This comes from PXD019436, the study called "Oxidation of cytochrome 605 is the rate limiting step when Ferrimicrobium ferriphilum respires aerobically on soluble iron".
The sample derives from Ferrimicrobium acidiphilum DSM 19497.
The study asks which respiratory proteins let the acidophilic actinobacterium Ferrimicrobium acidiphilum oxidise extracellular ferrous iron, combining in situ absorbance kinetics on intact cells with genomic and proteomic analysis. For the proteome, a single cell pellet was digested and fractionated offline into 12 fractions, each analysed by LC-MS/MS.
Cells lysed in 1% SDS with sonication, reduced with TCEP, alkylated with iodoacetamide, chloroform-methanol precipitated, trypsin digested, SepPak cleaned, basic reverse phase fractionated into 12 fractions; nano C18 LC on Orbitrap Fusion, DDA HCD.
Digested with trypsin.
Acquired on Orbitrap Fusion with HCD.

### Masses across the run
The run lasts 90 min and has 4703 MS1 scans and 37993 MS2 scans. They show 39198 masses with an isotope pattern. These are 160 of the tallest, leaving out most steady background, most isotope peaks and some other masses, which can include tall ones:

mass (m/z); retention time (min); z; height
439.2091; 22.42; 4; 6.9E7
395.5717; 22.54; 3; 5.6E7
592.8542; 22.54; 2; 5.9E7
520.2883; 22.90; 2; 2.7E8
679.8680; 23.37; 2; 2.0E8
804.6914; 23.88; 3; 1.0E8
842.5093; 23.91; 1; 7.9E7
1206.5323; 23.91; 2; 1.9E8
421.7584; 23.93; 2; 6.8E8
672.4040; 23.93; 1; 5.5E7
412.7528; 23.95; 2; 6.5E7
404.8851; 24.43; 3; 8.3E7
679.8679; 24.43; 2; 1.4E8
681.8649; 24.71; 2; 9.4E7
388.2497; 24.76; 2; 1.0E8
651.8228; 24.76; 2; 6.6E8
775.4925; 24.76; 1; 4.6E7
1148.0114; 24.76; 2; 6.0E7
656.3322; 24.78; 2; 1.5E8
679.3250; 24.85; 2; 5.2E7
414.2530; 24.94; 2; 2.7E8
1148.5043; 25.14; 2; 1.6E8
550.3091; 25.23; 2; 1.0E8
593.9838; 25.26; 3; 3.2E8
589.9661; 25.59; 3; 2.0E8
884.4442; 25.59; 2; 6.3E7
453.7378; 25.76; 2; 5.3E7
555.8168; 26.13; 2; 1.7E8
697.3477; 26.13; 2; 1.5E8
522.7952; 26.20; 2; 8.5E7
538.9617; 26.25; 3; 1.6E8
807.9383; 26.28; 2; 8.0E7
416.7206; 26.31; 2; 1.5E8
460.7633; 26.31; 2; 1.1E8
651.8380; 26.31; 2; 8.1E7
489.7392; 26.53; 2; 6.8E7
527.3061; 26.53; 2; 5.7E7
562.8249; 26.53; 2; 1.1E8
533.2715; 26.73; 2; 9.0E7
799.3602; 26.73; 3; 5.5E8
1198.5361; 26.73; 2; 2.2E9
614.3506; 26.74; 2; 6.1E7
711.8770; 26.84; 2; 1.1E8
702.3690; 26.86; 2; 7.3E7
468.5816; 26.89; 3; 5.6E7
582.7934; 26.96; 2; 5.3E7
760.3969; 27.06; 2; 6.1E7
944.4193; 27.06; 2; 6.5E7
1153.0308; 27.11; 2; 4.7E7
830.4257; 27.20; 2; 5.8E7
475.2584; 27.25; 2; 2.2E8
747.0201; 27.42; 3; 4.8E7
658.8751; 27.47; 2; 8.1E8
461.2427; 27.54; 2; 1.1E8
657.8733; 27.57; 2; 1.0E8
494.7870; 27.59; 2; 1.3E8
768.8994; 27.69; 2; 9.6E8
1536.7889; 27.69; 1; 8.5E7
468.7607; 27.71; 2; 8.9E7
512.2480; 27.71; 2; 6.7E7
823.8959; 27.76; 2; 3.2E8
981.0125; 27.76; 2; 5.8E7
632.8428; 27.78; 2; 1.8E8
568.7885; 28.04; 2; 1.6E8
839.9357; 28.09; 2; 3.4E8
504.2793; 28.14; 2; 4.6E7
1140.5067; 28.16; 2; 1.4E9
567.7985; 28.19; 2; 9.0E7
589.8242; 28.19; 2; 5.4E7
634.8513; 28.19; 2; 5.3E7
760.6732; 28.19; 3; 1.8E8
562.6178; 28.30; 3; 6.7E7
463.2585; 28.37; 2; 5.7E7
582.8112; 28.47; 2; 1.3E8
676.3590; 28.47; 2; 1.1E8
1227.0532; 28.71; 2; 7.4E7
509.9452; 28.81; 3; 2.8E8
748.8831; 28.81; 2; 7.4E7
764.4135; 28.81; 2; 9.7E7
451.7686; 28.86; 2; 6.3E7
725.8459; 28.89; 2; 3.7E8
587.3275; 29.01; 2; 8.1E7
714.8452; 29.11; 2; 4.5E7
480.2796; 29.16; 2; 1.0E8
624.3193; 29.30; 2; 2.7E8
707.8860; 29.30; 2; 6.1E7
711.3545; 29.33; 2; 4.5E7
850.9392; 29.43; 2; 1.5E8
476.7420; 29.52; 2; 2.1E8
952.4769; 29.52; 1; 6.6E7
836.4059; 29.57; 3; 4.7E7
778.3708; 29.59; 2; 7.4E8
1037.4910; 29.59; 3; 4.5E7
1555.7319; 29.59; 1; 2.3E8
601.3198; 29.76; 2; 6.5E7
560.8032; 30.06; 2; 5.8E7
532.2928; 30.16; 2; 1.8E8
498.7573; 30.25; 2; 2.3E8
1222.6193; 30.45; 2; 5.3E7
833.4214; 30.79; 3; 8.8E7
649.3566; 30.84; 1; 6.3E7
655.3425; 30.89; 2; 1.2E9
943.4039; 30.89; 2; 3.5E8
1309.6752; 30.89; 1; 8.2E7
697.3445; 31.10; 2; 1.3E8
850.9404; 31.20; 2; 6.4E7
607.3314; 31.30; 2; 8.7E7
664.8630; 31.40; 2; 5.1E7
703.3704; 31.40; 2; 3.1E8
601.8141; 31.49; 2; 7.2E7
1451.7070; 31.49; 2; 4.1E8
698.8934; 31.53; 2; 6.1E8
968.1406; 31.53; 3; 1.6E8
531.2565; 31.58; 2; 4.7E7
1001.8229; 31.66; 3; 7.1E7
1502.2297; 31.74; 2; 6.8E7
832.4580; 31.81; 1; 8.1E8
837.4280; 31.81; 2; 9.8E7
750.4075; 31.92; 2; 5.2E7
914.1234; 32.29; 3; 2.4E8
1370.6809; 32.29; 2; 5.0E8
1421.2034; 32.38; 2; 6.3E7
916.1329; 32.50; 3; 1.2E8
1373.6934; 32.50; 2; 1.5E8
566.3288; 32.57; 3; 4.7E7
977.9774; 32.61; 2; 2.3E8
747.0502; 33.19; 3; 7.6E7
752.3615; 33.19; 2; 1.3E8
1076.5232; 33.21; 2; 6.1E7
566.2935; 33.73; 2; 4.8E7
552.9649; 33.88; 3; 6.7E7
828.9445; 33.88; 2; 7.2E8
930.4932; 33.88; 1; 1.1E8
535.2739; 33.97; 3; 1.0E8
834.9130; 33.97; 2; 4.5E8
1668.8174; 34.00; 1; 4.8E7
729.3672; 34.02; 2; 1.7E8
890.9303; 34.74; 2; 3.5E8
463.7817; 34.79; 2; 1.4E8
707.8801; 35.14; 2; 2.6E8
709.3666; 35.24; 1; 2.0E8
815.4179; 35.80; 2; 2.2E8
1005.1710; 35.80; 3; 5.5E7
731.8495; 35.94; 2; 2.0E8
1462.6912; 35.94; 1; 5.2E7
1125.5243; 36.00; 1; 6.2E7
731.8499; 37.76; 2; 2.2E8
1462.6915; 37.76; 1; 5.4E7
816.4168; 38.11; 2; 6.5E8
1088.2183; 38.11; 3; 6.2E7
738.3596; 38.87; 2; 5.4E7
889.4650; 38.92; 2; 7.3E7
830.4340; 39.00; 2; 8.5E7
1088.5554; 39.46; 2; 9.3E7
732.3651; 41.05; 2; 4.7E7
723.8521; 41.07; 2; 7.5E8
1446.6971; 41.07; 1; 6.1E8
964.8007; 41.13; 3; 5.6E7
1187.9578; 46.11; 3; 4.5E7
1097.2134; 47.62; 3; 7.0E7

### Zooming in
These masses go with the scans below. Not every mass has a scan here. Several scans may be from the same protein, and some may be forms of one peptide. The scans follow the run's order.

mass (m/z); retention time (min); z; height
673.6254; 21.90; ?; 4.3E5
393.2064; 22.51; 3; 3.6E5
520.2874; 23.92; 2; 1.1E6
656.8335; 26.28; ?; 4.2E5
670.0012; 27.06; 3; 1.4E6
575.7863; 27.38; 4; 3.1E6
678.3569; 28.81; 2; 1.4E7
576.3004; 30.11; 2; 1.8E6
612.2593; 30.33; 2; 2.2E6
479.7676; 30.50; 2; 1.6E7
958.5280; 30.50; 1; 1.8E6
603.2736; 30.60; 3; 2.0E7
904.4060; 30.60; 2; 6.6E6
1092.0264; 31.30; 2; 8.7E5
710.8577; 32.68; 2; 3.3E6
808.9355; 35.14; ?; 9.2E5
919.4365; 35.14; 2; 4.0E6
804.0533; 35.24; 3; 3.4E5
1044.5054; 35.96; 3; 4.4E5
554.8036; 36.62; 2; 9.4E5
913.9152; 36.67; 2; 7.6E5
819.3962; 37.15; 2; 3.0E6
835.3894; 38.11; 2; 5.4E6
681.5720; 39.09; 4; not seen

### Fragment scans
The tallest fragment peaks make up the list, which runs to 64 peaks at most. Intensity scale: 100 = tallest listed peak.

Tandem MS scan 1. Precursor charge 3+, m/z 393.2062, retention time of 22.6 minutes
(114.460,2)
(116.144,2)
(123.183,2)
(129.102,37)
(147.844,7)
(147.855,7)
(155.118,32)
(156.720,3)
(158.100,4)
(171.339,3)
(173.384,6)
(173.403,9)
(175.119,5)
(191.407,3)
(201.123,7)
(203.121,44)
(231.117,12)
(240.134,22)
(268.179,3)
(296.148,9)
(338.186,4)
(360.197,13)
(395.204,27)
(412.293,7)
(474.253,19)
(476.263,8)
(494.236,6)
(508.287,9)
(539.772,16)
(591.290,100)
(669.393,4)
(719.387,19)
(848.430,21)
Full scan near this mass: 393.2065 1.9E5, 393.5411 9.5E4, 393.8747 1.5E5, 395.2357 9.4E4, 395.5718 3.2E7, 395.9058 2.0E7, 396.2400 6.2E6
Sequence: VMVEKPFGRD - 0.99
Fragment assignments:
(114.460,2) "unassigned"
(116.144,2) "unassigned"
(123.183,2) "unassigned"
(129.102,37) "unassigned"
(147.844,7) "unassigned"
(147.855,7) "unassigned"
(155.118,32) "unassigned"
(156.720,3) "unassigned"
(158.100,4) "unassigned"
(171.339,3) "unassigned"
(173.384,6) "unassigned"
(173.403,9) "unassigned"
(175.119,5) "unassigned"
(191.407,3) "unassigned"
(201.123,7) "unassigned"
(203.121,44) "a2+"
(231.117,12) "b2+"
(240.134,22) "unassigned"
(268.179,3) "unassigned"
(296.148,9) "y5++"
(338.186,4) "unassigned"
(360.197,13) "y6++"
(395.204,27) "unassigned"
(412.293,7) "unassigned"
(474.253,19) "y8++"
(476.263,8) "unassigned"
(494.236,6) "y4+"
(508.287,9) "unassigned"
(539.772,16) "y9++"
(591.290,100) "y5+"
(669.393,4) "unassigned"
(719.387,19) "y6+"
(848.430,21) "y7+"

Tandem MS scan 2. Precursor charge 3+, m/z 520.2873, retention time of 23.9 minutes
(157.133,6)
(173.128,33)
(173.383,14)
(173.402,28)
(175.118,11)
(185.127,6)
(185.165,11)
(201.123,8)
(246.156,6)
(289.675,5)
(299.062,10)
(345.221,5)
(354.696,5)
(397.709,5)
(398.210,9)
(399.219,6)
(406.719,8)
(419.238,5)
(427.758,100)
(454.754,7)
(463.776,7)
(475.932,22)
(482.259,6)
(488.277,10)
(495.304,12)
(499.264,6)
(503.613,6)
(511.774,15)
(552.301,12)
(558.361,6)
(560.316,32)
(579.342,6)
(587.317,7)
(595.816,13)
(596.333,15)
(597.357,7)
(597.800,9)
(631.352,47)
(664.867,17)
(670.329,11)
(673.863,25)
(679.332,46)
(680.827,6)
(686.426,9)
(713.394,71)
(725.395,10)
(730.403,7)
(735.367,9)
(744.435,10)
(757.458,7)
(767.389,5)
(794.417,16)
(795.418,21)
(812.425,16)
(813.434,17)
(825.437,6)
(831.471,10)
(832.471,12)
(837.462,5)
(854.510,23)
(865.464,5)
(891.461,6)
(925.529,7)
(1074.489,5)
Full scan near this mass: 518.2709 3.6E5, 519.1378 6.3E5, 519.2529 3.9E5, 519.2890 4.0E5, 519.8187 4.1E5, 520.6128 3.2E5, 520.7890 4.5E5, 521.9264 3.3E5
Sequence: RVPAATESLASQVAR isolated at M+3 - 0.90
Fragment assignments:
(157.133,6) "unassigned"
(173.128,33) "unassigned"
(173.383,14) "unassigned"
(173.402,28) "unassigned"
(175.118,11) "y1+"
(185.127,6) "unassigned"
(185.165,11) "unassigned"
(201.123,8) "unassigned"
(246.156,6) "y2+"
(289.675,5) "b6-H2O++"
(299.062,10) "unassigned"
(345.221,5) "y3+"
(354.696,5) "unassigned"
(397.709,5) "b8-H2O++"
(398.210,9) "b8-H2O++ iso1"
(399.219,6) "unassigned"
(406.719,8) "b8++"
(419.238,5) "unassigned"
(427.758,100) "unassigned"
(454.754,7) "unassigned"
(463.776,7) "unassigned"
(475.932,22) "unassigned"
(482.259,6) "unassigned"
(488.277,10) "unassigned"
(495.304,12) "b5+"
(499.264,6) "unassigned"
(503.613,6) "unassigned"
(511.774,15) "unassigned"
(552.301,12) "unassigned"
(558.361,6) "unassigned"
(560.316,32) "y5+"
(579.342,6) "unassigned"
(587.317,7) "unassigned"
(595.816,13) "unassigned"
(596.333,15) "unassigned"
(597.357,7) "unassigned"
(597.800,9) "unassigned"
(631.352,47) "y6+"
(664.867,17) "unassigned"
(670.329,11) "unassigned"
(673.863,25) "unassigned"
(679.332,46) "unassigned"
(680.827,6) "unassigned"
(686.426,9) "unassigned"
(713.394,71) "unassigned"
(725.395,10) "b7+"
(730.403,7) "unassigned"
(735.367,9) "unassigned"
(744.435,10) "y7+"
(757.458,7) "unassigned"
(767.389,5) "unassigned"
(794.417,16) "b8-H2O+"
(795.418,21) "b8-H2O+ iso1"
(812.425,16) "b8+"
(813.434,17) "b8+ iso1"
(825.437,6) "unassigned"
(831.471,10) "y8+"
(832.471,12) "y8+ iso1"
(837.462,5) "unassigned"
(854.510,23) "unassigned"
(865.464,5) "unassigned"
(891.461,6) "unassigned"
(925.529,7) "unassigned"
(1074.489,5) "unassigned"

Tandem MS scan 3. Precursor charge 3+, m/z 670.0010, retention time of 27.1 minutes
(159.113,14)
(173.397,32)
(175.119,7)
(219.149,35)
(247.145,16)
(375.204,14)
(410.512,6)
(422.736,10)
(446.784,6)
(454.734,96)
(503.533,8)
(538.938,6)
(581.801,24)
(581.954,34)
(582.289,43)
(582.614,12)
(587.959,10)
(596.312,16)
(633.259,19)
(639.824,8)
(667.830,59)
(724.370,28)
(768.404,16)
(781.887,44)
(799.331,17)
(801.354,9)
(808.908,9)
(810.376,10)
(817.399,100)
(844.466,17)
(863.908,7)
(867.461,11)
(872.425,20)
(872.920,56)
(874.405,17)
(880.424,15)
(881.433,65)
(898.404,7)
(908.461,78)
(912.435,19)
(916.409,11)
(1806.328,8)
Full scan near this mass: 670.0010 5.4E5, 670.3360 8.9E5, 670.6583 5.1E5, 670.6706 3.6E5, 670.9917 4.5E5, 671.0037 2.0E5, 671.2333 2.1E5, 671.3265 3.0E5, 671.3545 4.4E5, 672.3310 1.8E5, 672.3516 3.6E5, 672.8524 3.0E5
Sequence: FVQADIGN(+0.98)TGHVHEVLDR - 0.95
Fragment assignments:
(159.113,14) "unassigned"
(173.397,32) "unassigned"
(175.119,7) "y1+"
(219.149,35) "a2+"
(247.145,16) "b2+"
(375.204,14) "b3+"
(410.512,6) "unassigned"
(422.736,10) "unassigned"
(446.784,6) "unassigned"
(454.734,96) "unassigned"
(503.533,8) "unassigned"
(538.938,6) "unassigned"
(581.801,24) "y10++"
(581.954,34) "unassigned"
(582.289,43) "unassigned"
(582.614,12) "unassigned"
(587.959,10) "y16+++"
(596.312,16) "unassigned"
(633.259,19) "unassigned"
(639.824,8) "unassigned"
(667.830,59) "y12++"
(724.370,28) "y13++"
(768.404,16) "y6+"
(781.887,44) "y14++"
(799.331,17) "unassigned"
(801.354,9) "unassigned"
(808.908,9) "unassigned"
(810.376,10) "unassigned"
(817.399,100) "y15++"
(844.466,17) "unassigned"
(863.908,7) "unassigned"
(867.461,11) "y7+"
(872.425,20) "y16-H2O++"
(872.920,56) "y16-NH3++"
(874.405,17) "unassigned"
(880.424,15) "unassigned"
(881.433,65) "y16++"
(898.404,7) "unassigned"
(908.461,78) "unassigned"
(912.435,19) "unassigned"
(916.409,11) "unassigned"
(1806.328,8) "unassigned"

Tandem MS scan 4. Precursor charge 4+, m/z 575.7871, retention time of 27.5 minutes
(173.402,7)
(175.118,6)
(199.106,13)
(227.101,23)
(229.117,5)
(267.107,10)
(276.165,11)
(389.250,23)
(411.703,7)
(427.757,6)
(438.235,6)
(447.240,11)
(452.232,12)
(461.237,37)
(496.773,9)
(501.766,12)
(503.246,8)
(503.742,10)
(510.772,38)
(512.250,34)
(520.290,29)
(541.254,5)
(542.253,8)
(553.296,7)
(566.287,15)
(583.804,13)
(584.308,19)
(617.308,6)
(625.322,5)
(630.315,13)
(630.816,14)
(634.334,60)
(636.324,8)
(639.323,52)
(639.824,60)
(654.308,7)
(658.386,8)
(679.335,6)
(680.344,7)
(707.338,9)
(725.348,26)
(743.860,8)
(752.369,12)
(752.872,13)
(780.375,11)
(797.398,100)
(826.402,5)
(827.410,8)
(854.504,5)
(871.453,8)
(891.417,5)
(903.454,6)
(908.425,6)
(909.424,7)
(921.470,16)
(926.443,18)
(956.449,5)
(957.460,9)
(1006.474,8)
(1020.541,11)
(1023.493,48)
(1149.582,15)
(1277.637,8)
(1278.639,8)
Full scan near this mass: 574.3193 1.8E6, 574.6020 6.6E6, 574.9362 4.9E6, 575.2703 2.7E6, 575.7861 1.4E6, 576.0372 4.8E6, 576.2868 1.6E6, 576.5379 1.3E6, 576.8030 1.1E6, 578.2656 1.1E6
Sequence: EHHLHAPVVEQPEYNMLTR - 0.98
Fragment assignments:
(173.402,7) "unassigned"
(175.118,6) "y1+"
(199.106,13) "internal PE-CO"
(227.101,23) "internal PE"
(229.117,5) "internal VE"
(267.107,10) "b2+"
(276.165,11) "y2+"
(389.250,23) "y3+"
(411.703,7) "b7++"
(427.757,6) "unassigned"
(438.235,6) "unassigned"
(447.240,11) "unassigned"
(452.232,12) "b8-H2O++"
(461.237,37) "b8++"
(496.773,9) "unassigned"
(501.766,12) "b9-H2O++"
(503.246,8) "y8-H2O++"
(503.742,10) "y8-NH3++"
(510.772,38) "b9++"
(512.250,34) "y8++"
(520.290,29) "y4+"
(541.254,5) "unassigned"
(542.253,8) "unassigned"
(553.296,7) "internal PVVEQ"
(566.287,15) "b10-H2O++"
(583.804,13) "unassigned"
(584.308,19) "unassigned"
(617.308,6) "y5-NH3+"
(625.322,5) "unassigned"
(630.315,13) "b11-H2O++"
(630.816,14) "b11-NH3++"
(634.334,60) "y5+"
(636.324,8) "unassigned"
(639.323,52) "b11++"
(639.824,60) "b11++ iso1"
(654.308,7) "b5+"
(658.386,8) "unassigned"
(679.335,6) "b12-NH3++"
(680.344,7) "unassigned"
(707.338,9) "b6-H2O+"
(725.348,26) "b6+"
(743.860,8) "b13-NH3++"
(752.369,12) "b13++"
(752.872,13) "b13++ iso1"
(780.375,11) "y6-NH3+"
(797.398,100) "y6+"
(826.402,5) "unassigned"
(827.410,8) "unassigned"
(854.504,5) "unassigned"
(871.453,8) "unassigned"
(891.417,5) "unassigned"
(903.454,6) "b8-H2O+"
(908.425,6) "y7-H2O+"
(909.424,7) "unassigned"
(921.470,16) "b8+"
(926.443,18) "y7+"
(956.449,5) "b16++"
(957.460,9) "unassigned"
(1006.474,8) "y8-NH3+"
(1020.541,11) "b9+"
(1023.493,48) "y8+"
(1149.582,15) "b10+"
(1277.637,8) "b11+"
(1278.639,8) "b11+ iso1"

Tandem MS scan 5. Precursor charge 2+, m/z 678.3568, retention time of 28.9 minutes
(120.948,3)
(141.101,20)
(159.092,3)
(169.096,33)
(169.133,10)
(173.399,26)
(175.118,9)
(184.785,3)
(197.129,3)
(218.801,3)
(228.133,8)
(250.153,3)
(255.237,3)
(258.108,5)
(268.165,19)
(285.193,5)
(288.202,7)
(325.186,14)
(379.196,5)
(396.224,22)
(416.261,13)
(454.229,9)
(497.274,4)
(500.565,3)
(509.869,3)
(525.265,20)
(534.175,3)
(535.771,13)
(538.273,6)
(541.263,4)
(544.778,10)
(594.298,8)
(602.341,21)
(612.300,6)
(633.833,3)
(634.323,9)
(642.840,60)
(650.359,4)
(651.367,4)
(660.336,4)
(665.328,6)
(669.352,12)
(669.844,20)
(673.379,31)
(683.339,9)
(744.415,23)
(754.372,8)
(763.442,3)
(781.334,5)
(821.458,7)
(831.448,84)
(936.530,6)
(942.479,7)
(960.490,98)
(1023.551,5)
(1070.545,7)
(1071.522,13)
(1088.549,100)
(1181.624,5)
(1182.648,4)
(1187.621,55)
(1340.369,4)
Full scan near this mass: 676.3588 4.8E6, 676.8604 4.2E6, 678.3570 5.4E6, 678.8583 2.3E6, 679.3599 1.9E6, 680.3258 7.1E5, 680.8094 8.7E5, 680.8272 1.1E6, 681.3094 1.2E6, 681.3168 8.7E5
Sequence: APVQESAAWQLR - 0.99
Fragment assignments:
(120.948,3) "unassigned"
(141.101,20) "a2+"
(159.092,3) "Imm-W"
(169.096,33) "b2+"
(169.133,10) "internal PV-CO"
(173.399,26) "unassigned"
(175.118,9) "y1+"
(184.785,3) "unassigned"
(197.129,3) "internal PV"
(218.801,3) "unassigned"
(228.133,8) "internal VQ"
(250.153,3) "b3-H2O+"
(255.237,3) "unassigned"
(258.108,5) "internal QE"
(268.165,19) "b3+"
(285.193,5) "unassigned"
(288.202,7) "y2+"
(325.186,14) "internal PVQ"
(379.196,5) "b4-NH3+"
(396.224,22) "b4+"
(416.261,13) "y3+"
(454.229,9) "internal PVQE"
(497.274,4) "a5+"
(500.565,3) "unassigned"
(509.869,3) "unassigned"
(525.265,20) "b5+"
(534.175,3) "unassigned"
(535.771,13) "y9-H2O++"
(538.273,6) "unassigned"
(541.263,4) "internal PVQES"
(544.778,10) "y9++"
(594.298,8) "unassigned"
(602.341,21) "y4+"
(612.300,6) "b6+"
(633.833,3) "y11-H2O++"
(634.323,9) "y11-NH3++"
(642.840,60) "y11++"
(650.359,4) "unassigned"
(651.367,4) "unassigned"
(660.336,4) "unassigned"
(665.328,6) "b7-H2O+"
(669.352,12) "precursor-H2O++"
(669.844,20) "precursor-NH3++"
(673.379,31) "y5+"
(683.339,9) "b7+"
(744.415,23) "y6+"
(754.372,8) "b8+"
(763.442,3) "unassigned"
(781.334,5) "unassigned"
(821.458,7) "unassigned"
(831.448,84) "y7+"
(936.530,6) "unassigned"
(942.479,7) "y8-H2O+"
(960.490,98) "y8+"
(1023.551,5) "unassigned"
(1070.545,7) "y9-H2O+"
(1071.522,13) "y9-NH3+"
(1088.549,100) "y9+"
(1181.624,5) "unassigned"
(1182.648,4) "unassigned"
(1187.621,55) "y10+"
(1340.369,4) "unassigned"

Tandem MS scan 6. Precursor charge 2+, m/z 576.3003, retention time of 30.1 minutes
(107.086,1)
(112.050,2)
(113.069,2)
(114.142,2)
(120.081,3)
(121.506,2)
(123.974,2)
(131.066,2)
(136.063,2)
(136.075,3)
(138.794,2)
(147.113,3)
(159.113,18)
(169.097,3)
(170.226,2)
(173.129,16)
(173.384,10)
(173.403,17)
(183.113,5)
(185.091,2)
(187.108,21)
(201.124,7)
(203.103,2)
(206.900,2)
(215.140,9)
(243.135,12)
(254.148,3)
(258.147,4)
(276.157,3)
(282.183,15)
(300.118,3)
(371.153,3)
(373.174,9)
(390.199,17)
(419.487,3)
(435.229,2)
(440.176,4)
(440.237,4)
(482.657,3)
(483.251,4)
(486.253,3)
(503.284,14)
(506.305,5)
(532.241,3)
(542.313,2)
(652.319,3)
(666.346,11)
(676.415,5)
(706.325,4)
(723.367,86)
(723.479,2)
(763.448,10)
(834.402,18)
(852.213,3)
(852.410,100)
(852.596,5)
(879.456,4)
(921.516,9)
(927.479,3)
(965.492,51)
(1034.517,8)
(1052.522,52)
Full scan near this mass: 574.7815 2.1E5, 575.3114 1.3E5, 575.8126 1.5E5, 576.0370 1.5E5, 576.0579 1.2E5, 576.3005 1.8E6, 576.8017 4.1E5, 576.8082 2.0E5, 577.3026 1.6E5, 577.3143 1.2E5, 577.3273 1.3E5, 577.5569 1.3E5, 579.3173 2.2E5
Sequence: VSIEGYLNEK - 0.99
Fragment assignments:
(107.086,1) "unassigned"
(112.050,2) "unassigned"
(113.069,2) "unassigned"
(114.142,2) "unassigned"
(120.081,3) "unassigned"
(121.506,2) "unassigned"
(123.974,2) "unassigned"
(131.066,2) "unassigned"
(136.063,2) "unassigned"
(136.075,3) "Imm-Y"
(138.794,2) "unassigned"
(147.113,3) "y1+"
(159.113,18) "a2+"
(169.097,3) "b2-H2O+"
(170.226,2) "unassigned"
(173.129,16) "internal SI-CO"
(173.384,10) "unassigned"
(173.403,17) "unassigned"
(183.113,5) "internal SI-H2O"
(185.091,2) "unassigned"
(187.108,21) "b2+"
(201.124,7) "internal SI"
(203.103,2) "unassigned"
(206.900,2) "unassigned"
(215.140,9) "internal IE-CO"
(243.135,12) "internal IE"
(254.148,3) "unassigned"
(258.147,4) "y2-H2O+"
(276.157,3) "y2+"
(282.183,15) "b3-H2O+"
(300.118,3) "unassigned"
(371.153,3) "unassigned"
(373.174,9) "y3-NH3+"
(390.199,17) "y3+"
(419.487,3) "unassigned"
(435.229,2) "unassigned"
(440.176,4) "unassigned"
(440.237,4) "unassigned"
(482.657,3) "unassigned"
(483.251,4) "y8++"
(486.253,3) "b5+"
(503.284,14) "y4+"
(506.305,5) "unassigned"
(532.241,3) "unassigned"
(542.313,2) "unassigned"
(652.319,3) "unassigned"
(666.346,11) "y5+"
(676.415,5) "unassigned"
(706.325,4) "unassigned"
(723.367,86) "y6+"
(723.479,2) "unassigned"
(763.448,10) "unassigned"
(834.402,18) "y7-H2O+"
(852.213,3) "unassigned"
(852.410,100) "y7+"
(852.596,5) "unassigned"
(879.456,4) "unassigned"
(921.516,9) "unassigned"
(927.479,3) "unassigned"
(965.492,51) "y8+"
(1034.517,8) "y9-H2O+"
(1052.522,52) "y9+"

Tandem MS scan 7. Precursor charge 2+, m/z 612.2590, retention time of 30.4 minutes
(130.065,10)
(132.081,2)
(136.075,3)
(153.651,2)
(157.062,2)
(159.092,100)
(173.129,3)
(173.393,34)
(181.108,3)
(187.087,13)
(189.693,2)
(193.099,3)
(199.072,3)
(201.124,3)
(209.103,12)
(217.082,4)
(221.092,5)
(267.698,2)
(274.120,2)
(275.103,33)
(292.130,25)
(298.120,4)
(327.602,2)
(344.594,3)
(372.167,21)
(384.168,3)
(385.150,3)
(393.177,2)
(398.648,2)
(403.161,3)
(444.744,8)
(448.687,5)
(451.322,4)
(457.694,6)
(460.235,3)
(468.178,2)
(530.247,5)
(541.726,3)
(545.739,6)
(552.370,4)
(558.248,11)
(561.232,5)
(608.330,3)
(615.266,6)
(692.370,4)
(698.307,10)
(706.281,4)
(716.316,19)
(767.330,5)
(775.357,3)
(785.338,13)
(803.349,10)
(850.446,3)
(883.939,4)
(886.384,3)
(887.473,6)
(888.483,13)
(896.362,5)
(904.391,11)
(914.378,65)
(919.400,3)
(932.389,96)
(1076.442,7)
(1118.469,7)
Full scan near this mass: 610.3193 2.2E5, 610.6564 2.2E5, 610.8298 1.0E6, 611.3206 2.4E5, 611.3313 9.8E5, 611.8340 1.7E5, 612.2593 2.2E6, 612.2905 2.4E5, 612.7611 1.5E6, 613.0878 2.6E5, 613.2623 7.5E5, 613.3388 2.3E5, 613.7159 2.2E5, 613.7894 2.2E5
Sequence: AHYWGTSEWS - 0.99
Fragment assignments:
(130.065,10) "unassigned"
(132.081,2) "unassigned"
(136.075,3) "Imm-Y"
(153.651,2) "unassigned"
(157.062,2) "unassigned"
(159.092,100) "Imm-W"
(173.129,3) "unassigned"
(173.393,34) "unassigned"
(181.108,3) "a2+"
(187.087,13) "unassigned"
(189.693,2) "unassigned"
(193.099,3) "unassigned"
(199.072,3) "internal SE-H2O"
(201.124,3) "unassigned"
(209.103,12) "b2+"
(217.082,4) "internal SE"
(221.092,5) "unassigned"
(267.698,2) "unassigned"
(274.120,2) "y2-H2O+"
(275.103,33) "unassigned"
(292.130,25) "y2+"
(298.120,4) "unassigned"
(327.602,2) "unassigned"
(344.594,3) "unassigned"
(372.167,21) "b3+"
(384.168,3) "unassigned"
(385.150,3) "unassigned"
(393.177,2) "unassigned"
(398.648,2) "unassigned"
(403.161,3) "y3-H2O+"
(444.744,8) "unassigned"
(448.687,5) "unassigned"
(451.322,4) "unassigned"
(457.694,6) "b8-H2O++"
(460.235,3) "unassigned"
(468.178,2) "unassigned"
(530.247,5) "unassigned"
(541.726,3) "unassigned"
(545.739,6) "unassigned"
(552.370,4) "unassigned"
(558.248,11) "b4+"
(561.232,5) "unassigned"
(608.330,3) "unassigned"
(615.266,6) "b5+"
(692.370,4) "unassigned"
(698.307,10) "b6-H2O+"
(706.281,4) "unassigned"
(716.316,19) "b6+"
(767.330,5) "unassigned"
(775.357,3) "a7+"
(785.338,13) "b7-H2O+"
(803.349,10) "b7+"
(850.446,3) "unassigned"
(883.939,4) "unassigned"
(886.384,3) "unassigned"
(887.473,6) "unassigned"
(888.483,13) "unassigned"
(896.362,5) "unassigned"
(904.391,11) "a8+"
(914.378,65) "b8-H2O+"
(919.400,3) "unassigned"
(932.389,96) "b8+"
(1076.442,7) "unassigned"
(1118.469,7) "b9+"

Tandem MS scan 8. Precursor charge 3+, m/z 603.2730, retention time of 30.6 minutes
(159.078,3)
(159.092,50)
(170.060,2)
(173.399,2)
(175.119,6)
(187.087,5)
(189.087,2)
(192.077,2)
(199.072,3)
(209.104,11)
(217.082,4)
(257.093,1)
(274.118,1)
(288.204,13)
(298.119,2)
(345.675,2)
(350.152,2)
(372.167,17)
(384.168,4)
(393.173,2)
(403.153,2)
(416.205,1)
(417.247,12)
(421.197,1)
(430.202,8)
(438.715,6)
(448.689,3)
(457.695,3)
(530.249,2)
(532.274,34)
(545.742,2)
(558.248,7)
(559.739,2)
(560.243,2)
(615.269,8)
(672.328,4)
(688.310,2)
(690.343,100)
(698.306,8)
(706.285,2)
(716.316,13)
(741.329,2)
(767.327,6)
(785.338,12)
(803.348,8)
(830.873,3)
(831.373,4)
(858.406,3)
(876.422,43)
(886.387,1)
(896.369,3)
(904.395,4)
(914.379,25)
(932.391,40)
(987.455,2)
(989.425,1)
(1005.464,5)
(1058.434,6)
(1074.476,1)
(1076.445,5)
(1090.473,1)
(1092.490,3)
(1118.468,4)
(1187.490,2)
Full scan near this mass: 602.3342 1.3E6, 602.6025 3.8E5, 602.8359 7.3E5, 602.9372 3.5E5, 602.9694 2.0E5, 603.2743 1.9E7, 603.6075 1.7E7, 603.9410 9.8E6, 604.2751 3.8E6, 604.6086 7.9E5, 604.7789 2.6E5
Relative to scan 7, the neutral mass is about 584.29 Da heavier. Recurring here: scan 7's b2+, b3+, b4+, b5+, b6+, b7+, b8+ and b9+. Shifted by that mass: that scan's y2+ to 876.422 (y7+ here).
Sequence: AHYWGTSEWSADEIR - 0.99
Fragment assignments:
(159.078,3) "internal GT"
(159.092,50) "Imm-W"
(170.060,2) "unassigned"
(173.399,2) "unassigned"
(175.119,6) "y1+"
(187.087,5) "unassigned"
(189.087,2) "internal TS"
(192.077,2) "unassigned"
(199.072,3) "internal SE-H2O"
(209.104,11) "b2+"
(217.082,4) "internal SE"
(257.093,1) "unassigned"
(274.118,1) "internal WS"
(288.204,13) "y2+"
(298.119,2) "unassigned"
(345.675,2) "y6++"
(350.152,2) "internal YW"
(372.167,17) "b3+"
(384.168,4) "unassigned"
(393.173,2) "b7-H2O++"
(403.153,2) "unassigned"
(416.205,1) "unassigned"
(417.247,12) "y3+"
(421.197,1) "unassigned"
(430.202,8) "y7-NH3++"
(438.715,6) "y7++"
(448.689,3) "unassigned"
(457.695,3) "b8-H2O++"
(530.249,2) "a4+"
(532.274,34) "y4+"
(545.742,2) "unassigned"
(558.248,7) "b4+"
(559.739,2) "b9++"
(560.243,2) "b9++ iso1"
(615.269,8) "b5+"
(672.328,4) "y6-H2O+"
(688.310,2) "unassigned"
(690.343,100) "y6+"
(698.306,8) "b6-H2O+"
(706.285,2) "unassigned"
(716.316,13) "b6+"
(741.329,2) "unassigned"
(767.327,6) "unassigned"
(785.338,12) "b7-H2O+"
(803.348,8) "b7+"
(830.873,3) "unassigned"
(831.373,4) "unassigned"
(858.406,3) "y7-H2O+"
(876.422,43) "y7+"
(886.387,1) "unassigned"
(896.369,3) "unassigned"
(904.395,4) "a8+"
(914.379,25) "b8-H2O+"
(932.391,40) "b8+"
(987.455,2) "y8-H2O+"
(989.425,1) "unassigned"
(1005.464,5) "y8+"
(1058.434,6) "unassigned"
(1074.476,1) "unassigned"
(1076.445,5) "unassigned"
(1090.473,1) "a9+"
(1092.490,3) "y9+"
(1118.468,4) "b9+"
(1187.490,2) "b10-H2O+"

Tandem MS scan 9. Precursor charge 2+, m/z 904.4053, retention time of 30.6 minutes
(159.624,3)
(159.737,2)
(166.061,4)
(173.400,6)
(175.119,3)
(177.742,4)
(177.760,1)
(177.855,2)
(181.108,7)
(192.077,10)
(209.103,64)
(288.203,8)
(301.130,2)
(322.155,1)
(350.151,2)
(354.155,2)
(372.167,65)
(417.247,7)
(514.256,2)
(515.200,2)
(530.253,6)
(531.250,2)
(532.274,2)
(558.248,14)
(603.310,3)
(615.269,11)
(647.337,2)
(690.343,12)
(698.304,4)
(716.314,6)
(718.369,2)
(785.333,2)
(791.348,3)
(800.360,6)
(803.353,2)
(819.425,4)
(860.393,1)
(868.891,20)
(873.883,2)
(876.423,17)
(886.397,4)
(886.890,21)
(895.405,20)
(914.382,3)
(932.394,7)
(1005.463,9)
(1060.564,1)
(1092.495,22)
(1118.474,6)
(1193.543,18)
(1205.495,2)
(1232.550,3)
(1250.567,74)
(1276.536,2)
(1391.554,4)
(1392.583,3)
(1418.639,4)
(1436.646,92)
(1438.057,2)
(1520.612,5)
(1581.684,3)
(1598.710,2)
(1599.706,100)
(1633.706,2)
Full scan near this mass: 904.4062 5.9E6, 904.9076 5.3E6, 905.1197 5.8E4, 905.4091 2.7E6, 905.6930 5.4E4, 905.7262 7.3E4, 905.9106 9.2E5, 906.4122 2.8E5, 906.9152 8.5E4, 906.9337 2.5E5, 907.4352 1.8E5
Same neutral mass as scan 8, in a different charge state and at about the same time. Recurring here: that scan's y1+, y2+, y3+, y4+, y6+, y7+, y8+ and y9+.
Sequence: AHYWGTSEWSADEIR - 0.99
Fragment assignments:
(159.624,3) "unassigned"
(159.737,2) "unassigned"
(166.061,4) "unassigned"
(173.400,6) "unassigned"
(175.119,3) "y1+"
(177.742,4) "unassigned"
(177.760,1) "unassigned"
(177.855,2) "unassigned"
(181.108,7) "a2+"
(192.077,10) "unassigned"
(209.103,64) "b2+"
(288.203,8) "y2+"
(301.130,2) "internal HY"
(322.155,1) "internal YW-CO"
(350.151,2) "internal YW"
(354.155,2) "b3-H2O+"
(372.167,65) "b3+"
(417.247,7) "y3+"
(514.256,2) "y4-H2O+"
(515.200,2) "unassigned"
(530.253,6) "a4+"
(531.250,2) "unassigned"
(532.274,2) "y4+"
(558.248,14) "b4+"
(603.310,3) "y5+"
(615.269,11) "b5+"
(647.337,2) "unassigned"
(690.343,12) "y6+"
(698.304,4) "b6-H2O+"
(716.314,6) "b6+"
(718.369,2) "unassigned"
(785.333,2) "b7-H2O+"
(791.348,3) "y13-H2O++"
(800.360,6) "y13++"
(803.353,2) "b7+"
(819.425,4) "unassigned"
(860.393,1) "unassigned"
(868.891,20) "y14++"
(873.883,2) "unassigned"
(876.423,17) "y7+"
(886.397,4) "unassigned"
(886.890,21) "unassigned"
(895.405,20) "precursor-H2O++"
(914.382,3) "b8-H2O+"
(932.394,7) "b8+"
(1005.463,9) "y8+"
(1060.564,1) "unassigned"
(1092.495,22) "y9+"
(1118.474,6) "b9+"
(1193.543,18) "y10+"
(1205.495,2) "b10+"
(1232.550,3) "y11-H2O+"
(1250.567,74) "y11+"
(1276.536,2) "b11+"
(1391.554,4) "b12+"
(1392.583,3) "unassigned"
(1418.639,4) "y12-H2O+"
(1436.646,92) "y12+"
(1438.057,2) "unassigned"
(1520.612,5) "b13+"
(1581.684,3) "y13-H2O+"
(1598.710,2) "unassigned"
(1599.706,100) "y13+"
(1633.706,2) "b14+"

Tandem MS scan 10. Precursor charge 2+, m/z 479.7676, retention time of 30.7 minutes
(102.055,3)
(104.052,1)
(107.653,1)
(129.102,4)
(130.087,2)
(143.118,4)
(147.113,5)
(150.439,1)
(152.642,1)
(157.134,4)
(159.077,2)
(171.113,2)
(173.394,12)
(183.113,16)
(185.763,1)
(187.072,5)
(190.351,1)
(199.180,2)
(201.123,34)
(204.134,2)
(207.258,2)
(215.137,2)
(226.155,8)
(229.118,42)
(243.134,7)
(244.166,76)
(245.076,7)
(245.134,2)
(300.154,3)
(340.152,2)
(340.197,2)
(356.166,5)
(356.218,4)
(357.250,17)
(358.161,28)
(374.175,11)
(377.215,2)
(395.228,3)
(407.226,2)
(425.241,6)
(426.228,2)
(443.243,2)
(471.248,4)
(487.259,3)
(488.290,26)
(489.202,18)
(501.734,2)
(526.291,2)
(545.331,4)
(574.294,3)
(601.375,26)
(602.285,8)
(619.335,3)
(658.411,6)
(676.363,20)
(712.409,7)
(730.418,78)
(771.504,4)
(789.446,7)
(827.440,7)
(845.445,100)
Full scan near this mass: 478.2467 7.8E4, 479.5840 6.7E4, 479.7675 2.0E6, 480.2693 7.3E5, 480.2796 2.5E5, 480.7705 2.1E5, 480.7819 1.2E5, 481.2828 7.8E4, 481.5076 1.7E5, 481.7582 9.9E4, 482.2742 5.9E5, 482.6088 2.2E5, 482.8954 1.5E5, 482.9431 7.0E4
Sequence: LDEIMLPK - 0.99
Fragment assignments:
(102.055,3) "Imm-E"
(104.052,1) "Imm-M"
(107.653,1) "unassigned"
(129.102,4) "y1-H2O+"
(130.087,2) "y1-NH3+"
(143.118,4) "unassigned"
(147.113,5) "y1+"
(150.439,1) "unassigned"
(152.642,1) "unassigned"
(157.134,4) "unassigned"
(159.077,2) "unassigned"
(171.113,2) "unassigned"
(173.394,12) "unassigned"
(183.113,16) "unassigned"
(185.763,1) "unassigned"
(187.072,5) "unassigned"
(190.351,1) "unassigned"
(199.180,2) "unassigned"
(201.123,34) "a2+"
(204.134,2) "unassigned"
(207.258,2) "unassigned"
(215.137,2) "internal EI-CO"
(226.155,8) "y2-H2O+"
(229.118,42) "b2+"
(243.134,7) "internal EI"
(244.166,76) "y2+"
(245.076,7) "internal DE"
(245.134,2) "internal IM"
(300.154,3) "unassigned"
(340.152,2) "b3-H2O+"
(340.197,2) "unassigned"
(356.166,5) "internal EIM-H2O"
(356.218,4) "unassigned"
(357.250,17) "y3+"
(358.161,28) "b3+"
(374.175,11) "internal EIM"
(377.215,2) "unassigned"
(395.228,3) "unassigned"
(407.226,2) "unassigned"
(425.241,6) "unassigned"
(426.228,2) "unassigned"
(443.243,2) "unassigned"
(471.248,4) "b4+"
(487.259,3) "internal EIML"
(488.290,26) "y4+"
(489.202,18) "internal DEIM"
(501.734,2) "unassigned"
(526.291,2) "unassigned"
(545.331,4) "unassigned"
(574.294,3) "a5+"
(601.375,26) "y5+"
(602.285,8) "b5+"
(619.335,3) "unassigned"
(658.411,6) "unassigned"
(676.363,20) "unassigned"
(712.409,7) "y6-H2O+"
(730.418,78) "y6+"
(771.504,4) "unassigned"
(789.446,7) "unassigned"
(827.440,7) "y7-H2O+"
(845.445,100) "y7+"

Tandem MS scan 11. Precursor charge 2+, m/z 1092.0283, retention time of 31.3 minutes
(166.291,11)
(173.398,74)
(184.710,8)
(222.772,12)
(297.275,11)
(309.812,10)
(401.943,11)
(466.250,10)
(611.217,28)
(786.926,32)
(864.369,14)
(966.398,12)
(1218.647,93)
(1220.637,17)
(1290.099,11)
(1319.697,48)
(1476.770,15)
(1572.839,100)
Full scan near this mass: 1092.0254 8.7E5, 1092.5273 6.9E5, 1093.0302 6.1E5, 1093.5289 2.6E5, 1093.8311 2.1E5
Sequence: GYM(+15.99)NEPGVTPGSSTPTFVAVR - 0.60
Fragment assignments:
(166.291,11) "unassigned"
(173.398,74) "unassigned"
(184.710,8) "unassigned"
(222.772,12) "unassigned"
(297.275,11) "unassigned"
(309.812,10) "unassigned"
(401.943,11) "unassigned"
(466.250,10) "unassigned"
(611.217,28) "b5+"
(786.926,32) "y16++"
(864.369,14) "b8+"
(966.398,12) "unassigned"
(1218.647,93) "y12+"
(1220.637,17) "unassigned"
(1290.099,11) "unassigned"
(1319.697,48) "y13+"
(1476.770,15) "unassigned"
(1572.839,100) "y16+"

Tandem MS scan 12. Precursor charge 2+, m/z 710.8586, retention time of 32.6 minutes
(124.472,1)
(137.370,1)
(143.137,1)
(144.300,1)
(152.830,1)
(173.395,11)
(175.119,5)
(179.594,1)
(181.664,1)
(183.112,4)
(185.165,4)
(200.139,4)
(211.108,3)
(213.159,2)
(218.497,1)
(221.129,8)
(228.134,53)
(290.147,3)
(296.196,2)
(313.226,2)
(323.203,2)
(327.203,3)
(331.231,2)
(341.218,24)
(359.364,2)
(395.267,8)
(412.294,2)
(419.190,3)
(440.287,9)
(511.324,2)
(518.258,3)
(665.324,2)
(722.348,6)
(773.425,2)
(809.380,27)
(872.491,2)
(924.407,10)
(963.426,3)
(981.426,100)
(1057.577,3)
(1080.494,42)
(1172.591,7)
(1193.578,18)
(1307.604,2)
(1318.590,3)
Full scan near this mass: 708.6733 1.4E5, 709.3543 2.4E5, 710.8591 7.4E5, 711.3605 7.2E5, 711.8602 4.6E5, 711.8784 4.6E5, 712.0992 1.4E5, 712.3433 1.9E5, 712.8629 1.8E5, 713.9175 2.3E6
Sequence: LNLVGDSGFVEDR - 0.99
Fragment assignments:
(124.472,1) "unassigned"
(137.370,1) "unassigned"
(143.137,1) "unassigned"
(144.300,1) "unassigned"
(152.830,1) "unassigned"
(173.395,11) "unassigned"
(175.119,5) "y1+"
(179.594,1) "unassigned"
(181.664,1) "unassigned"
(183.112,4) "unassigned"
(185.165,4) "internal LV-CO"
(200.139,4) "a2+"
(211.108,3) "b2-NH3+"
(213.159,2) "internal LV"
(218.497,1) "unassigned"
(221.129,8) "unassigned"
(228.134,53) "b2+"
(290.147,3) "y2+"
(296.196,2) "unassigned"
(313.226,2) "a3+"
(323.203,2) "b3-H2O+"
(327.203,3) "internal NLV"
(331.231,2) "unassigned"
(341.218,24) "b3+"
(359.364,2) "unassigned"
(395.267,8) "unassigned"
(412.294,2) "a4+"
(419.190,3) "y3+"
(440.287,9) "b4+"
(511.324,2) "unassigned"
(518.258,3) "y4+"
(665.324,2) "y5+"
(722.348,6) "y6+"
(773.425,2) "unassigned"
(809.380,27) "y7+"
(872.491,2) "unassigned"
(924.407,10) "y8+"
(963.426,3) "y9-H2O+"
(981.426,100) "y9+"
(1057.577,3) "unassigned"
(1080.494,42) "y10+"
(1172.591,7) "unassigned"
(1193.578,18) "y11+"
(1307.604,2) "unassigned"
(1318.590,3) "unassigned"

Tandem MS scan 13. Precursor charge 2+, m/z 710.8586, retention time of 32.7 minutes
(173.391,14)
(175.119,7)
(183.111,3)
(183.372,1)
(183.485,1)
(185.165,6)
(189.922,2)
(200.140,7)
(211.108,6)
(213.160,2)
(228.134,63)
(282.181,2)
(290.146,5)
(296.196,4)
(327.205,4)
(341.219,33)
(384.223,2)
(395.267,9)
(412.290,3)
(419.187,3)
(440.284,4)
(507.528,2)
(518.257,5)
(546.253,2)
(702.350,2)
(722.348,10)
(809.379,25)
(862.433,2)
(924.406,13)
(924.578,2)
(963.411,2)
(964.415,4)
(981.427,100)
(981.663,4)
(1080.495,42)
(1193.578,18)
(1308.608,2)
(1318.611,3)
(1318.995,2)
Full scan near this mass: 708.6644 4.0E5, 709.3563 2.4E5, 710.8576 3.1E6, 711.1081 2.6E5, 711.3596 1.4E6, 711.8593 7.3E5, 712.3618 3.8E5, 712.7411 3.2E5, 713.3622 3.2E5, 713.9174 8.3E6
Same precursor as scan 12 and at about the same time. Recurring here: that scan's y3+, y4+, y6+, y7+, y8+, y9+, y10+ and y11+.
Sequence: LNLVGDSGFVEDR - 0.99
Fragment assignments:
(173.391,14) "unassigned"
(175.119,7) "y1+"
(183.111,3) "unassigned"
(183.372,1) "unassigned"
(183.485,1) "unassigned"
(185.165,6) "internal LV-CO"
(189.922,2) "unassigned"
(200.140,7) "a2+"
(211.108,6) "b2-NH3+"
(213.160,2) "internal LV"
(228.134,63) "b2+"
(282.181,2) "unassigned"
(290.146,5) "y2+"
(296.196,4) "unassigned"
(327.205,4) "internal NLV"
(341.219,33) "b3+"
(384.223,2) "internal NLVG"
(395.267,9) "unassigned"
(412.290,3) "a4+"
(419.187,3) "y3+"
(440.284,4) "b4+"
(507.528,2) "unassigned"
(518.257,5) "y4+"
(546.253,2) "unassigned"
(702.350,2) "precursor-NH3++"
(722.348,10) "y6+"
(809.379,25) "y7+"
(862.433,2) "unassigned"
(924.406,13) "y8+"
(924.578,2) "unassigned"
(963.411,2) "y9-H2O+"
(964.415,4) "unassigned"
(981.427,100) "y9+"
(981.663,4) "unassigned"
(1080.495,42) "y10+"
(1193.578,18) "y11+"
(1308.608,2) "unassigned"
(1318.611,3) "unassigned"
(1318.995,2) "unassigned"

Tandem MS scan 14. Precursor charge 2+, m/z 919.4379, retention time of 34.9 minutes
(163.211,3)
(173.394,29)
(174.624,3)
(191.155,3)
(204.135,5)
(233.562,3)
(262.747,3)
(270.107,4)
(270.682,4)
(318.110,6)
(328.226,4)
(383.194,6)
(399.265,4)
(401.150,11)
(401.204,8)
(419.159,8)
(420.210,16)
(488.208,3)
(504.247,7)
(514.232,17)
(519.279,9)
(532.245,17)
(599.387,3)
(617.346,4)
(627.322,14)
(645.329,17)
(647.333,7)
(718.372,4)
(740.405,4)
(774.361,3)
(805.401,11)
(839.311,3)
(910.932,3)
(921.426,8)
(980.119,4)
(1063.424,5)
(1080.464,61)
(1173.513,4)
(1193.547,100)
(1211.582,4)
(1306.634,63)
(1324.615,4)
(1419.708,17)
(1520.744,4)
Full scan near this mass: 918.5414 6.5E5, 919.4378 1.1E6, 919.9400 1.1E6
Sequence: not identified

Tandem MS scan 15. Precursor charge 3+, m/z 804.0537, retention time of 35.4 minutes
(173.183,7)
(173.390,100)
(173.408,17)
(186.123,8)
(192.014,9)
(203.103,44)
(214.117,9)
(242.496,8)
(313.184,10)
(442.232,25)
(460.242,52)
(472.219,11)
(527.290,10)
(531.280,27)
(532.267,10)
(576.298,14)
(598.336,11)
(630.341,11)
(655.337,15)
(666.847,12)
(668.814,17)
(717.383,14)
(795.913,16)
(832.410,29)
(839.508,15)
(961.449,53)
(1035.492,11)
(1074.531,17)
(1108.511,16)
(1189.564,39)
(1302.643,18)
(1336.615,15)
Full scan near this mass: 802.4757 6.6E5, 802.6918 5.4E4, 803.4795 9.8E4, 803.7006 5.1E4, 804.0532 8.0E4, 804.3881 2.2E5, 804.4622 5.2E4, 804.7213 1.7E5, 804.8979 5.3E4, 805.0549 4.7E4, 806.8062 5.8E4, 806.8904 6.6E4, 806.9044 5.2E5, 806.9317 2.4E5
Sequence: ARDIAADM(+15.99)TFLDLEDSVAPSEK - 0.99
Fragment assignments:
(173.183,7) "unassigned"
(173.390,100) "unassigned"
(173.408,17) "unassigned"
(186.123,8) "unassigned"
(192.014,9) "unassigned"
(203.103,44) "unassigned"
(214.117,9) "unassigned"
(242.496,8) "unassigned"
(313.184,10) "unassigned"
(442.232,25) "y4-H2O+"
(460.242,52) "y4+"
(472.219,11) "b9-H2O++"
(527.290,10) "b5+"
(531.280,27) "y5+"
(532.267,10) "unassigned"
(576.298,14) "unassigned"
(598.336,11) "b6+"
(630.341,11) "y6+"
(655.337,15) "unassigned"
(666.847,12) "unassigned"
(668.814,17) "b12++"
(717.383,14) "y7+"
(795.913,16) "unassigned"
(832.410,29) "y8+"
(839.508,15) "unassigned"
(961.449,53) "b9+"
(1035.492,11) "unassigned"
(1074.531,17) "y10+"
(1108.511,16) "b10+"
(1189.564,39) "y11+"
(1302.643,18) "y12+"
(1336.615,15) "b12+"

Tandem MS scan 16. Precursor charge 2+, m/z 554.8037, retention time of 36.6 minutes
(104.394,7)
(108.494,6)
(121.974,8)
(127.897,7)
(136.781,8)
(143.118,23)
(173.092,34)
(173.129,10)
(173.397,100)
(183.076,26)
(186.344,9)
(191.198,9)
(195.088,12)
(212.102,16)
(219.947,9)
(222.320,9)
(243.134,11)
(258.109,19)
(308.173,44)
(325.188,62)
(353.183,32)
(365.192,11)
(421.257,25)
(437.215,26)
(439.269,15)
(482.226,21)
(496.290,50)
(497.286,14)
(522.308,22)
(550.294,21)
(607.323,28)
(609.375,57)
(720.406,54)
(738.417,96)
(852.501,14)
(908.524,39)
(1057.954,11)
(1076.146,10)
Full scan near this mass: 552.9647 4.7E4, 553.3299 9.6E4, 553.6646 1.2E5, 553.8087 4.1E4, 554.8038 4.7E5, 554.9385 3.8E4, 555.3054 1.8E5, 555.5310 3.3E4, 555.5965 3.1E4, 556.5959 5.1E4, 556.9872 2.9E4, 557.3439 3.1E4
Sequence: EAGLELGHIGL - 0.99
Fragment assignments:
(104.394,7) "unassigned"
(108.494,6) "unassigned"
(121.974,8) "unassigned"
(127.897,7) "unassigned"
(136.781,8) "unassigned"
(143.118,23) "unassigned"
(173.092,34) "a2+"
(173.129,10) "unassigned"
(173.397,100) "unassigned"
(183.076,26) "b2-H2O+"
(186.344,9) "unassigned"
(191.198,9) "unassigned"
(195.088,12) "internal GH"
(212.102,16) "unassigned"
(219.947,9) "unassigned"
(222.320,9) "unassigned"
(243.134,11) "internal LE"
(258.109,19) "b3+"
(308.173,44) "internal LGH"
(325.188,62) "unassigned"
(353.183,32) "b4-H2O+"
(365.192,11) "internal GHIG"
(421.257,25) "y4-H2O+"
(437.215,26) "internal ELGH"
(439.269,15) "y4+"
(482.226,21) "b5-H2O+"
(496.290,50) "y5+"
(497.286,14) "unassigned"
(522.308,22) "unassigned"
(550.294,21) "unassigned"
(607.323,28) "unassigned"
(609.375,57) "y6+"
(720.406,54) "y7-H2O+"
(738.417,96) "y7+"
(852.501,14) "unassigned"
(908.524,39) "y9+"
(1057.954,11) "unassigned"
(1076.146,10) "unassigned"

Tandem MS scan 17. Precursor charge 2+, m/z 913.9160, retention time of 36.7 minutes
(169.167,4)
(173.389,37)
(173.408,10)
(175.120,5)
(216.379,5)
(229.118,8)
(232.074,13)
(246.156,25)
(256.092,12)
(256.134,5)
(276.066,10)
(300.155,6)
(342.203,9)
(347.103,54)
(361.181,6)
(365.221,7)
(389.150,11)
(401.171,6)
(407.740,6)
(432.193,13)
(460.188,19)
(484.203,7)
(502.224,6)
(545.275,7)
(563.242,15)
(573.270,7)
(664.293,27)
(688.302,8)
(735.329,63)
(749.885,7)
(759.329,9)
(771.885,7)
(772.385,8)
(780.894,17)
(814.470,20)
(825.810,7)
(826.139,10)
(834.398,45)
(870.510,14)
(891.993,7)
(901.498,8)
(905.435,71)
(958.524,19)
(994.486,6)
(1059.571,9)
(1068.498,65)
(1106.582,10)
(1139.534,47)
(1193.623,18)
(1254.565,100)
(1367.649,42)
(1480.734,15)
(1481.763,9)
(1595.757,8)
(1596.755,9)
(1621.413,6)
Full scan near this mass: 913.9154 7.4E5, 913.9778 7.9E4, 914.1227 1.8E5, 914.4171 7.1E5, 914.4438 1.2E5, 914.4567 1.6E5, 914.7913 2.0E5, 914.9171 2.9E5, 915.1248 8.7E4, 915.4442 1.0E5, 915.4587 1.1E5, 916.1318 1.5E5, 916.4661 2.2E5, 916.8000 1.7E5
Sequence: AC(+57.02)DLLDAYAVATSDDAR - 0.99
Fragment assignments:
(169.167,4) "unassigned"
(173.389,37) "unassigned"
(173.408,10) "unassigned"
(175.120,5) "y1+"
(216.379,5) "unassigned"
(229.118,8) "internal DL"
(232.074,13) "b2+"
(246.156,25) "y2+"
(256.092,12) "unassigned"
(256.134,5) "unassigned"
(276.066,10) "internal C(+57.02)D"
(300.155,6) "internal LDA"
(342.203,9) "internal DLL"
(347.103,54) "b3+"
(361.181,6) "y3+"
(365.221,7) "unassigned"
(389.150,11) "internal C(+57.02)DL"
(401.171,6) "unassigned"
(407.740,6) "unassigned"
(432.193,13) "a4+"
(460.188,19) "b4+"
(484.203,7) "unassigned"
(502.224,6) "unassigned"
(545.275,7) "a5+"
(563.242,15) "y5+"
(573.270,7) "b5+"
(664.293,27) "y6+"
(688.302,8) "b6+"
(735.329,63) "y7+"
(749.885,7) "unassigned"
(759.329,9) "b7+"
(771.885,7) "unassigned"
(772.385,8) "unassigned"
(780.894,17) "unassigned"
(814.470,20) "unassigned"
(825.810,7) "unassigned"
(826.139,10) "unassigned"
(834.398,45) "y8+"
(870.510,14) "unassigned"
(891.993,7) "unassigned"
(901.498,8) "unassigned"
(905.435,71) "y9+"
(958.524,19) "unassigned"
(994.486,6) "unassigned"
(1059.571,9) "unassigned"
(1068.498,65) "y10+"
(1106.582,10) "unassigned"
(1139.534,47) "y11+"
(1193.623,18) "unassigned"
(1254.565,100) "y12+"
(1367.649,42) "y13+"
(1480.734,15) "y14+"
(1481.763,9) "unassigned"
(1595.757,8) "y15+"
(1596.755,9) "y15+ iso1"
(1621.413,6) "unassigned"

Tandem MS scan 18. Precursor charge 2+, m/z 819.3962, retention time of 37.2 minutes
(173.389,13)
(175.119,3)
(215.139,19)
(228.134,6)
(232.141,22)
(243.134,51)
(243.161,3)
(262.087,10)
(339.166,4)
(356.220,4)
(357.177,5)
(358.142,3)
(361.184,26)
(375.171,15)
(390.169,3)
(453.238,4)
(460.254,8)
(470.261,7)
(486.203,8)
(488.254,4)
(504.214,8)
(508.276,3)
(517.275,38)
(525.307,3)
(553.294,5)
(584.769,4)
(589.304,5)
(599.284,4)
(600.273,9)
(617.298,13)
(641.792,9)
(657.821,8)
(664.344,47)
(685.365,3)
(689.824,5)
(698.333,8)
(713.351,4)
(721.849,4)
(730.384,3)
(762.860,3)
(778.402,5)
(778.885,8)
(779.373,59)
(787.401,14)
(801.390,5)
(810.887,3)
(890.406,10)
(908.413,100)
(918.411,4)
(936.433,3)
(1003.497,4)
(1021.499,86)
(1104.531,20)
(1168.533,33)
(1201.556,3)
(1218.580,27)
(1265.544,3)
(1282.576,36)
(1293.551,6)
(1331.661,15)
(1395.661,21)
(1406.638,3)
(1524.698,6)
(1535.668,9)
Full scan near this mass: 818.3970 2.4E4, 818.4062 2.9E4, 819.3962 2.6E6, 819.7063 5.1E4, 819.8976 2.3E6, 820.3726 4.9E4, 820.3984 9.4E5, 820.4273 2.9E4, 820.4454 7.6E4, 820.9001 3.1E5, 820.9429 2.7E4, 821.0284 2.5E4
Sequence: IELNM(+15.99)LEDFGVEGR - 0.99
Fragment assignments:
(173.389,13) "unassigned"
(175.119,3) "y1+"
(215.139,19) "a2+"
(228.134,6) "internal LN"
(232.141,22) "y2+"
(243.134,51) "b2+"
(243.161,3) "unassigned"
(262.087,10) "internal NM(+15.99)"
(339.166,4) "internal ELN-H2O"
(356.220,4) "b3+"
(357.177,5) "internal ELN"
(358.142,3) "unassigned"
(361.184,26) "y3+"
(375.171,15) "internal LNM(+15.99)"
(390.169,3) "internal M(+15.99)LE"
(453.238,4) "b4-NH3+"
(460.254,8) "y4+"
(470.261,7) "b4+"
(486.203,8) "unassigned"
(488.254,4) "internal LNM(+15.99)L"
(504.214,8) "internal ELNM(+15.99)"
(508.276,3) "unassigned"
(517.275,38) "y5+"
(525.307,3) "unassigned"
(553.294,5) "unassigned"
(584.769,4) "y10++"
(589.304,5) "a5+"
(599.284,4) "b5-H2O+"
(600.273,9) "b5-NH3+"
(617.298,13) "b5+"
(641.792,9) "y11++"
(657.821,8) "unassigned"
(664.344,47) "y6+"
(685.365,3) "unassigned"
(689.824,5) "y12-NH3++"
(698.333,8) "y12++"
(713.351,4) "b6-NH3+"
(721.849,4) "unassigned"
(730.384,3) "b6+"
(762.860,3) "y13++"
(778.402,5) "unassigned"
(778.885,8) "unassigned"
(779.373,59) "y7+"
(787.401,14) "precursor-CH4SO++"
(801.390,5) "unassigned"
(810.887,3) "precursor-NH3++"
(890.406,10) "y8-H2O+"
(908.413,100) "y8+"
(918.411,4) "unassigned"
(936.433,3) "unassigned"
(1003.497,4) "unassigned"
(1021.499,86) "y9+"
(1104.531,20) "y10-CH4SO+"
(1168.533,33) "y10+"
(1201.556,3) "unassigned"
(1218.580,27) "y11-CH4SO+"
(1265.544,3) "y11-NH3+"
(1282.576,36) "y11+"
(1293.551,6) "unassigned"
(1331.661,15) "y12-CH4SO+"
(1395.661,21) "y12+"
(1406.638,3) "unassigned"
(1524.698,6) "y13+"
(1535.668,9) "unassigned"

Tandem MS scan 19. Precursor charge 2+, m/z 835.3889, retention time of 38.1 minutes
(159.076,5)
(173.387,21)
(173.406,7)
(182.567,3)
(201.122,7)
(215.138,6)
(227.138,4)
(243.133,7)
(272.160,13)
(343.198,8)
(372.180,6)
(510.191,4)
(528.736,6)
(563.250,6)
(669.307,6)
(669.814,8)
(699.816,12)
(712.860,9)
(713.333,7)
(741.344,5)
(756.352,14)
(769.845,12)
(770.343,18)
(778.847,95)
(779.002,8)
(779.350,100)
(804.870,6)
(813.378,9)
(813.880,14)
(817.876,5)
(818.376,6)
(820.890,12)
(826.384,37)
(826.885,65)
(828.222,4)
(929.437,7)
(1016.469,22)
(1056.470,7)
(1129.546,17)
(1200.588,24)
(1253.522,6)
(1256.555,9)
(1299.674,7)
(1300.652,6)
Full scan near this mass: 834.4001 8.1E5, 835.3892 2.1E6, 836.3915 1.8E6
Sequence: unknown

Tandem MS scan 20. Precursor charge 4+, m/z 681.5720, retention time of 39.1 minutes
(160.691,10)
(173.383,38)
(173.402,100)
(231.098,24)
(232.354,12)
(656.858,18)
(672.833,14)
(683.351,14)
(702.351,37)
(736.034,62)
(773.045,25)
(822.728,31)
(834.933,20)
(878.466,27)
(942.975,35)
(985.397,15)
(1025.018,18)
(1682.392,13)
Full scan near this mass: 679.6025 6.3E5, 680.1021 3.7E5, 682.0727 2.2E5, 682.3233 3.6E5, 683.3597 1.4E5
Sequence: EQMETGYESQLDHLDREIATMVK - 0.90
Fragment assignments:
(160.691,10) "unassigned"
(173.383,38) "unassigned"
(173.402,100) "unassigned"
(231.098,24) "internal ET"
(232.354,12) "unassigned"
(656.858,18) "y11++"
(672.833,14) "unassigned"
(683.351,14) "y17+++"
(702.351,37) "y18+++"
(736.034,62) "y19+++"
(773.045,25) "unassigned"
(822.728,31) "y21+++"
(834.933,20) "y14++"
(878.466,27) "y15++"
(942.975,35) "y16++"
(985.397,15) "unassigned"
(1025.018,18) "unassigned"
(1682.392,13) "unassigned"

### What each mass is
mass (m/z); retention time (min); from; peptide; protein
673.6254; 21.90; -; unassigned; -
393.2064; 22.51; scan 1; VMVEKPFGRD; zwf1
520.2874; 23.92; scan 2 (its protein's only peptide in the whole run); RVPAATESLASQVAR isolated at M+3; AAA domain (Dynein-like subfamily) (A0A0D8FXY4) (rests on one peptide)
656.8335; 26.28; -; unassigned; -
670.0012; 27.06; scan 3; FVQADIGN(+0.98)TGHVHEVLDR; rffG1
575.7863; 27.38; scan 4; EHHLHAPVVEQPEYNMLTR; gpr1
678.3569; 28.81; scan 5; APVQESAAWQLR; rffG1
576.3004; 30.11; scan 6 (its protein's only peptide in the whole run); VSIEGYLNEK; Glycogen synthase (A0A0D8FXZ3) (rests on one peptide)
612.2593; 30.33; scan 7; AHYWGTSEWS; gpr1
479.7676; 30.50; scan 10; LDEIMLPK; mcl1
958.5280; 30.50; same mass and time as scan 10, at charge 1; LDEIMLPK; mcl1
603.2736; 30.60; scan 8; AHYWGTSEWSADEIR; gpr1
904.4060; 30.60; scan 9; AHYWGTSEWSADEIR; gpr1
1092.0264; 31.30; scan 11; GYM(+15.99)NEPGVTPGSSTPTFVAVR (uncertain); zwf1, if the peptide is right
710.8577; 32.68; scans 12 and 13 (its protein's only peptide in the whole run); LNLVGDSGFVEDR; Phthiodiolone/phenolphthiodiolone dimycocerosates ketoreductase (A0A0D8FSH7) (rests on one peptide)
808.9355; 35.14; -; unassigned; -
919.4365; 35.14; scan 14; unassigned; -
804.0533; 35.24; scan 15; ARDIAADM(+15.99)TFLDLEDSVAPSEK; mcl1
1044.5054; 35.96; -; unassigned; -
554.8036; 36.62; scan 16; EAGLELGHIGL; mcl1
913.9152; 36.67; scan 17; AC(+57.02)DLLDAYAVATSDDAR; mcl1
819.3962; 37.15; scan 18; IELNM(+15.99)LEDFGVEGR; zwf1
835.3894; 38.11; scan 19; unassigned; -
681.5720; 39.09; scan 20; EQMETGYESQLDHLDREIATMVK; Uncharacterized protein (A0A0D8FVP2)

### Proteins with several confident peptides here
- Scans 1 and 18: 2 peptides of Glucose-6-phosphate 1-dehydrogenase (zwf1, A0A0D8FXE6). These scans cover residues 132-141 and 198-211 of its 455 residues. Scan 11 may belong here too.
- Scans 3 and 5: 2 peptides of dTDP-glucose 4,6-dehydratase (rffG1, A0A0D8FY04). These scans cover residues 53-70 and 325-336 of its 337 residues.
- Scans 4, 7, 8 and 9: 3 peptides of L-glyceraldehyde 3-phosphate reductase (gpr1, A0A0D8FWV0). These scans cover residues 148-162 and 170-188 of its 321 residues.
- Scans 10, 15, 16 and 17: 4 peptides of Malyl-CoA lyase (mcl1, A0A0D8FWP4). These scans cover residues 27-48, 96-103, 123-133 and 261-277 of its 313 residues.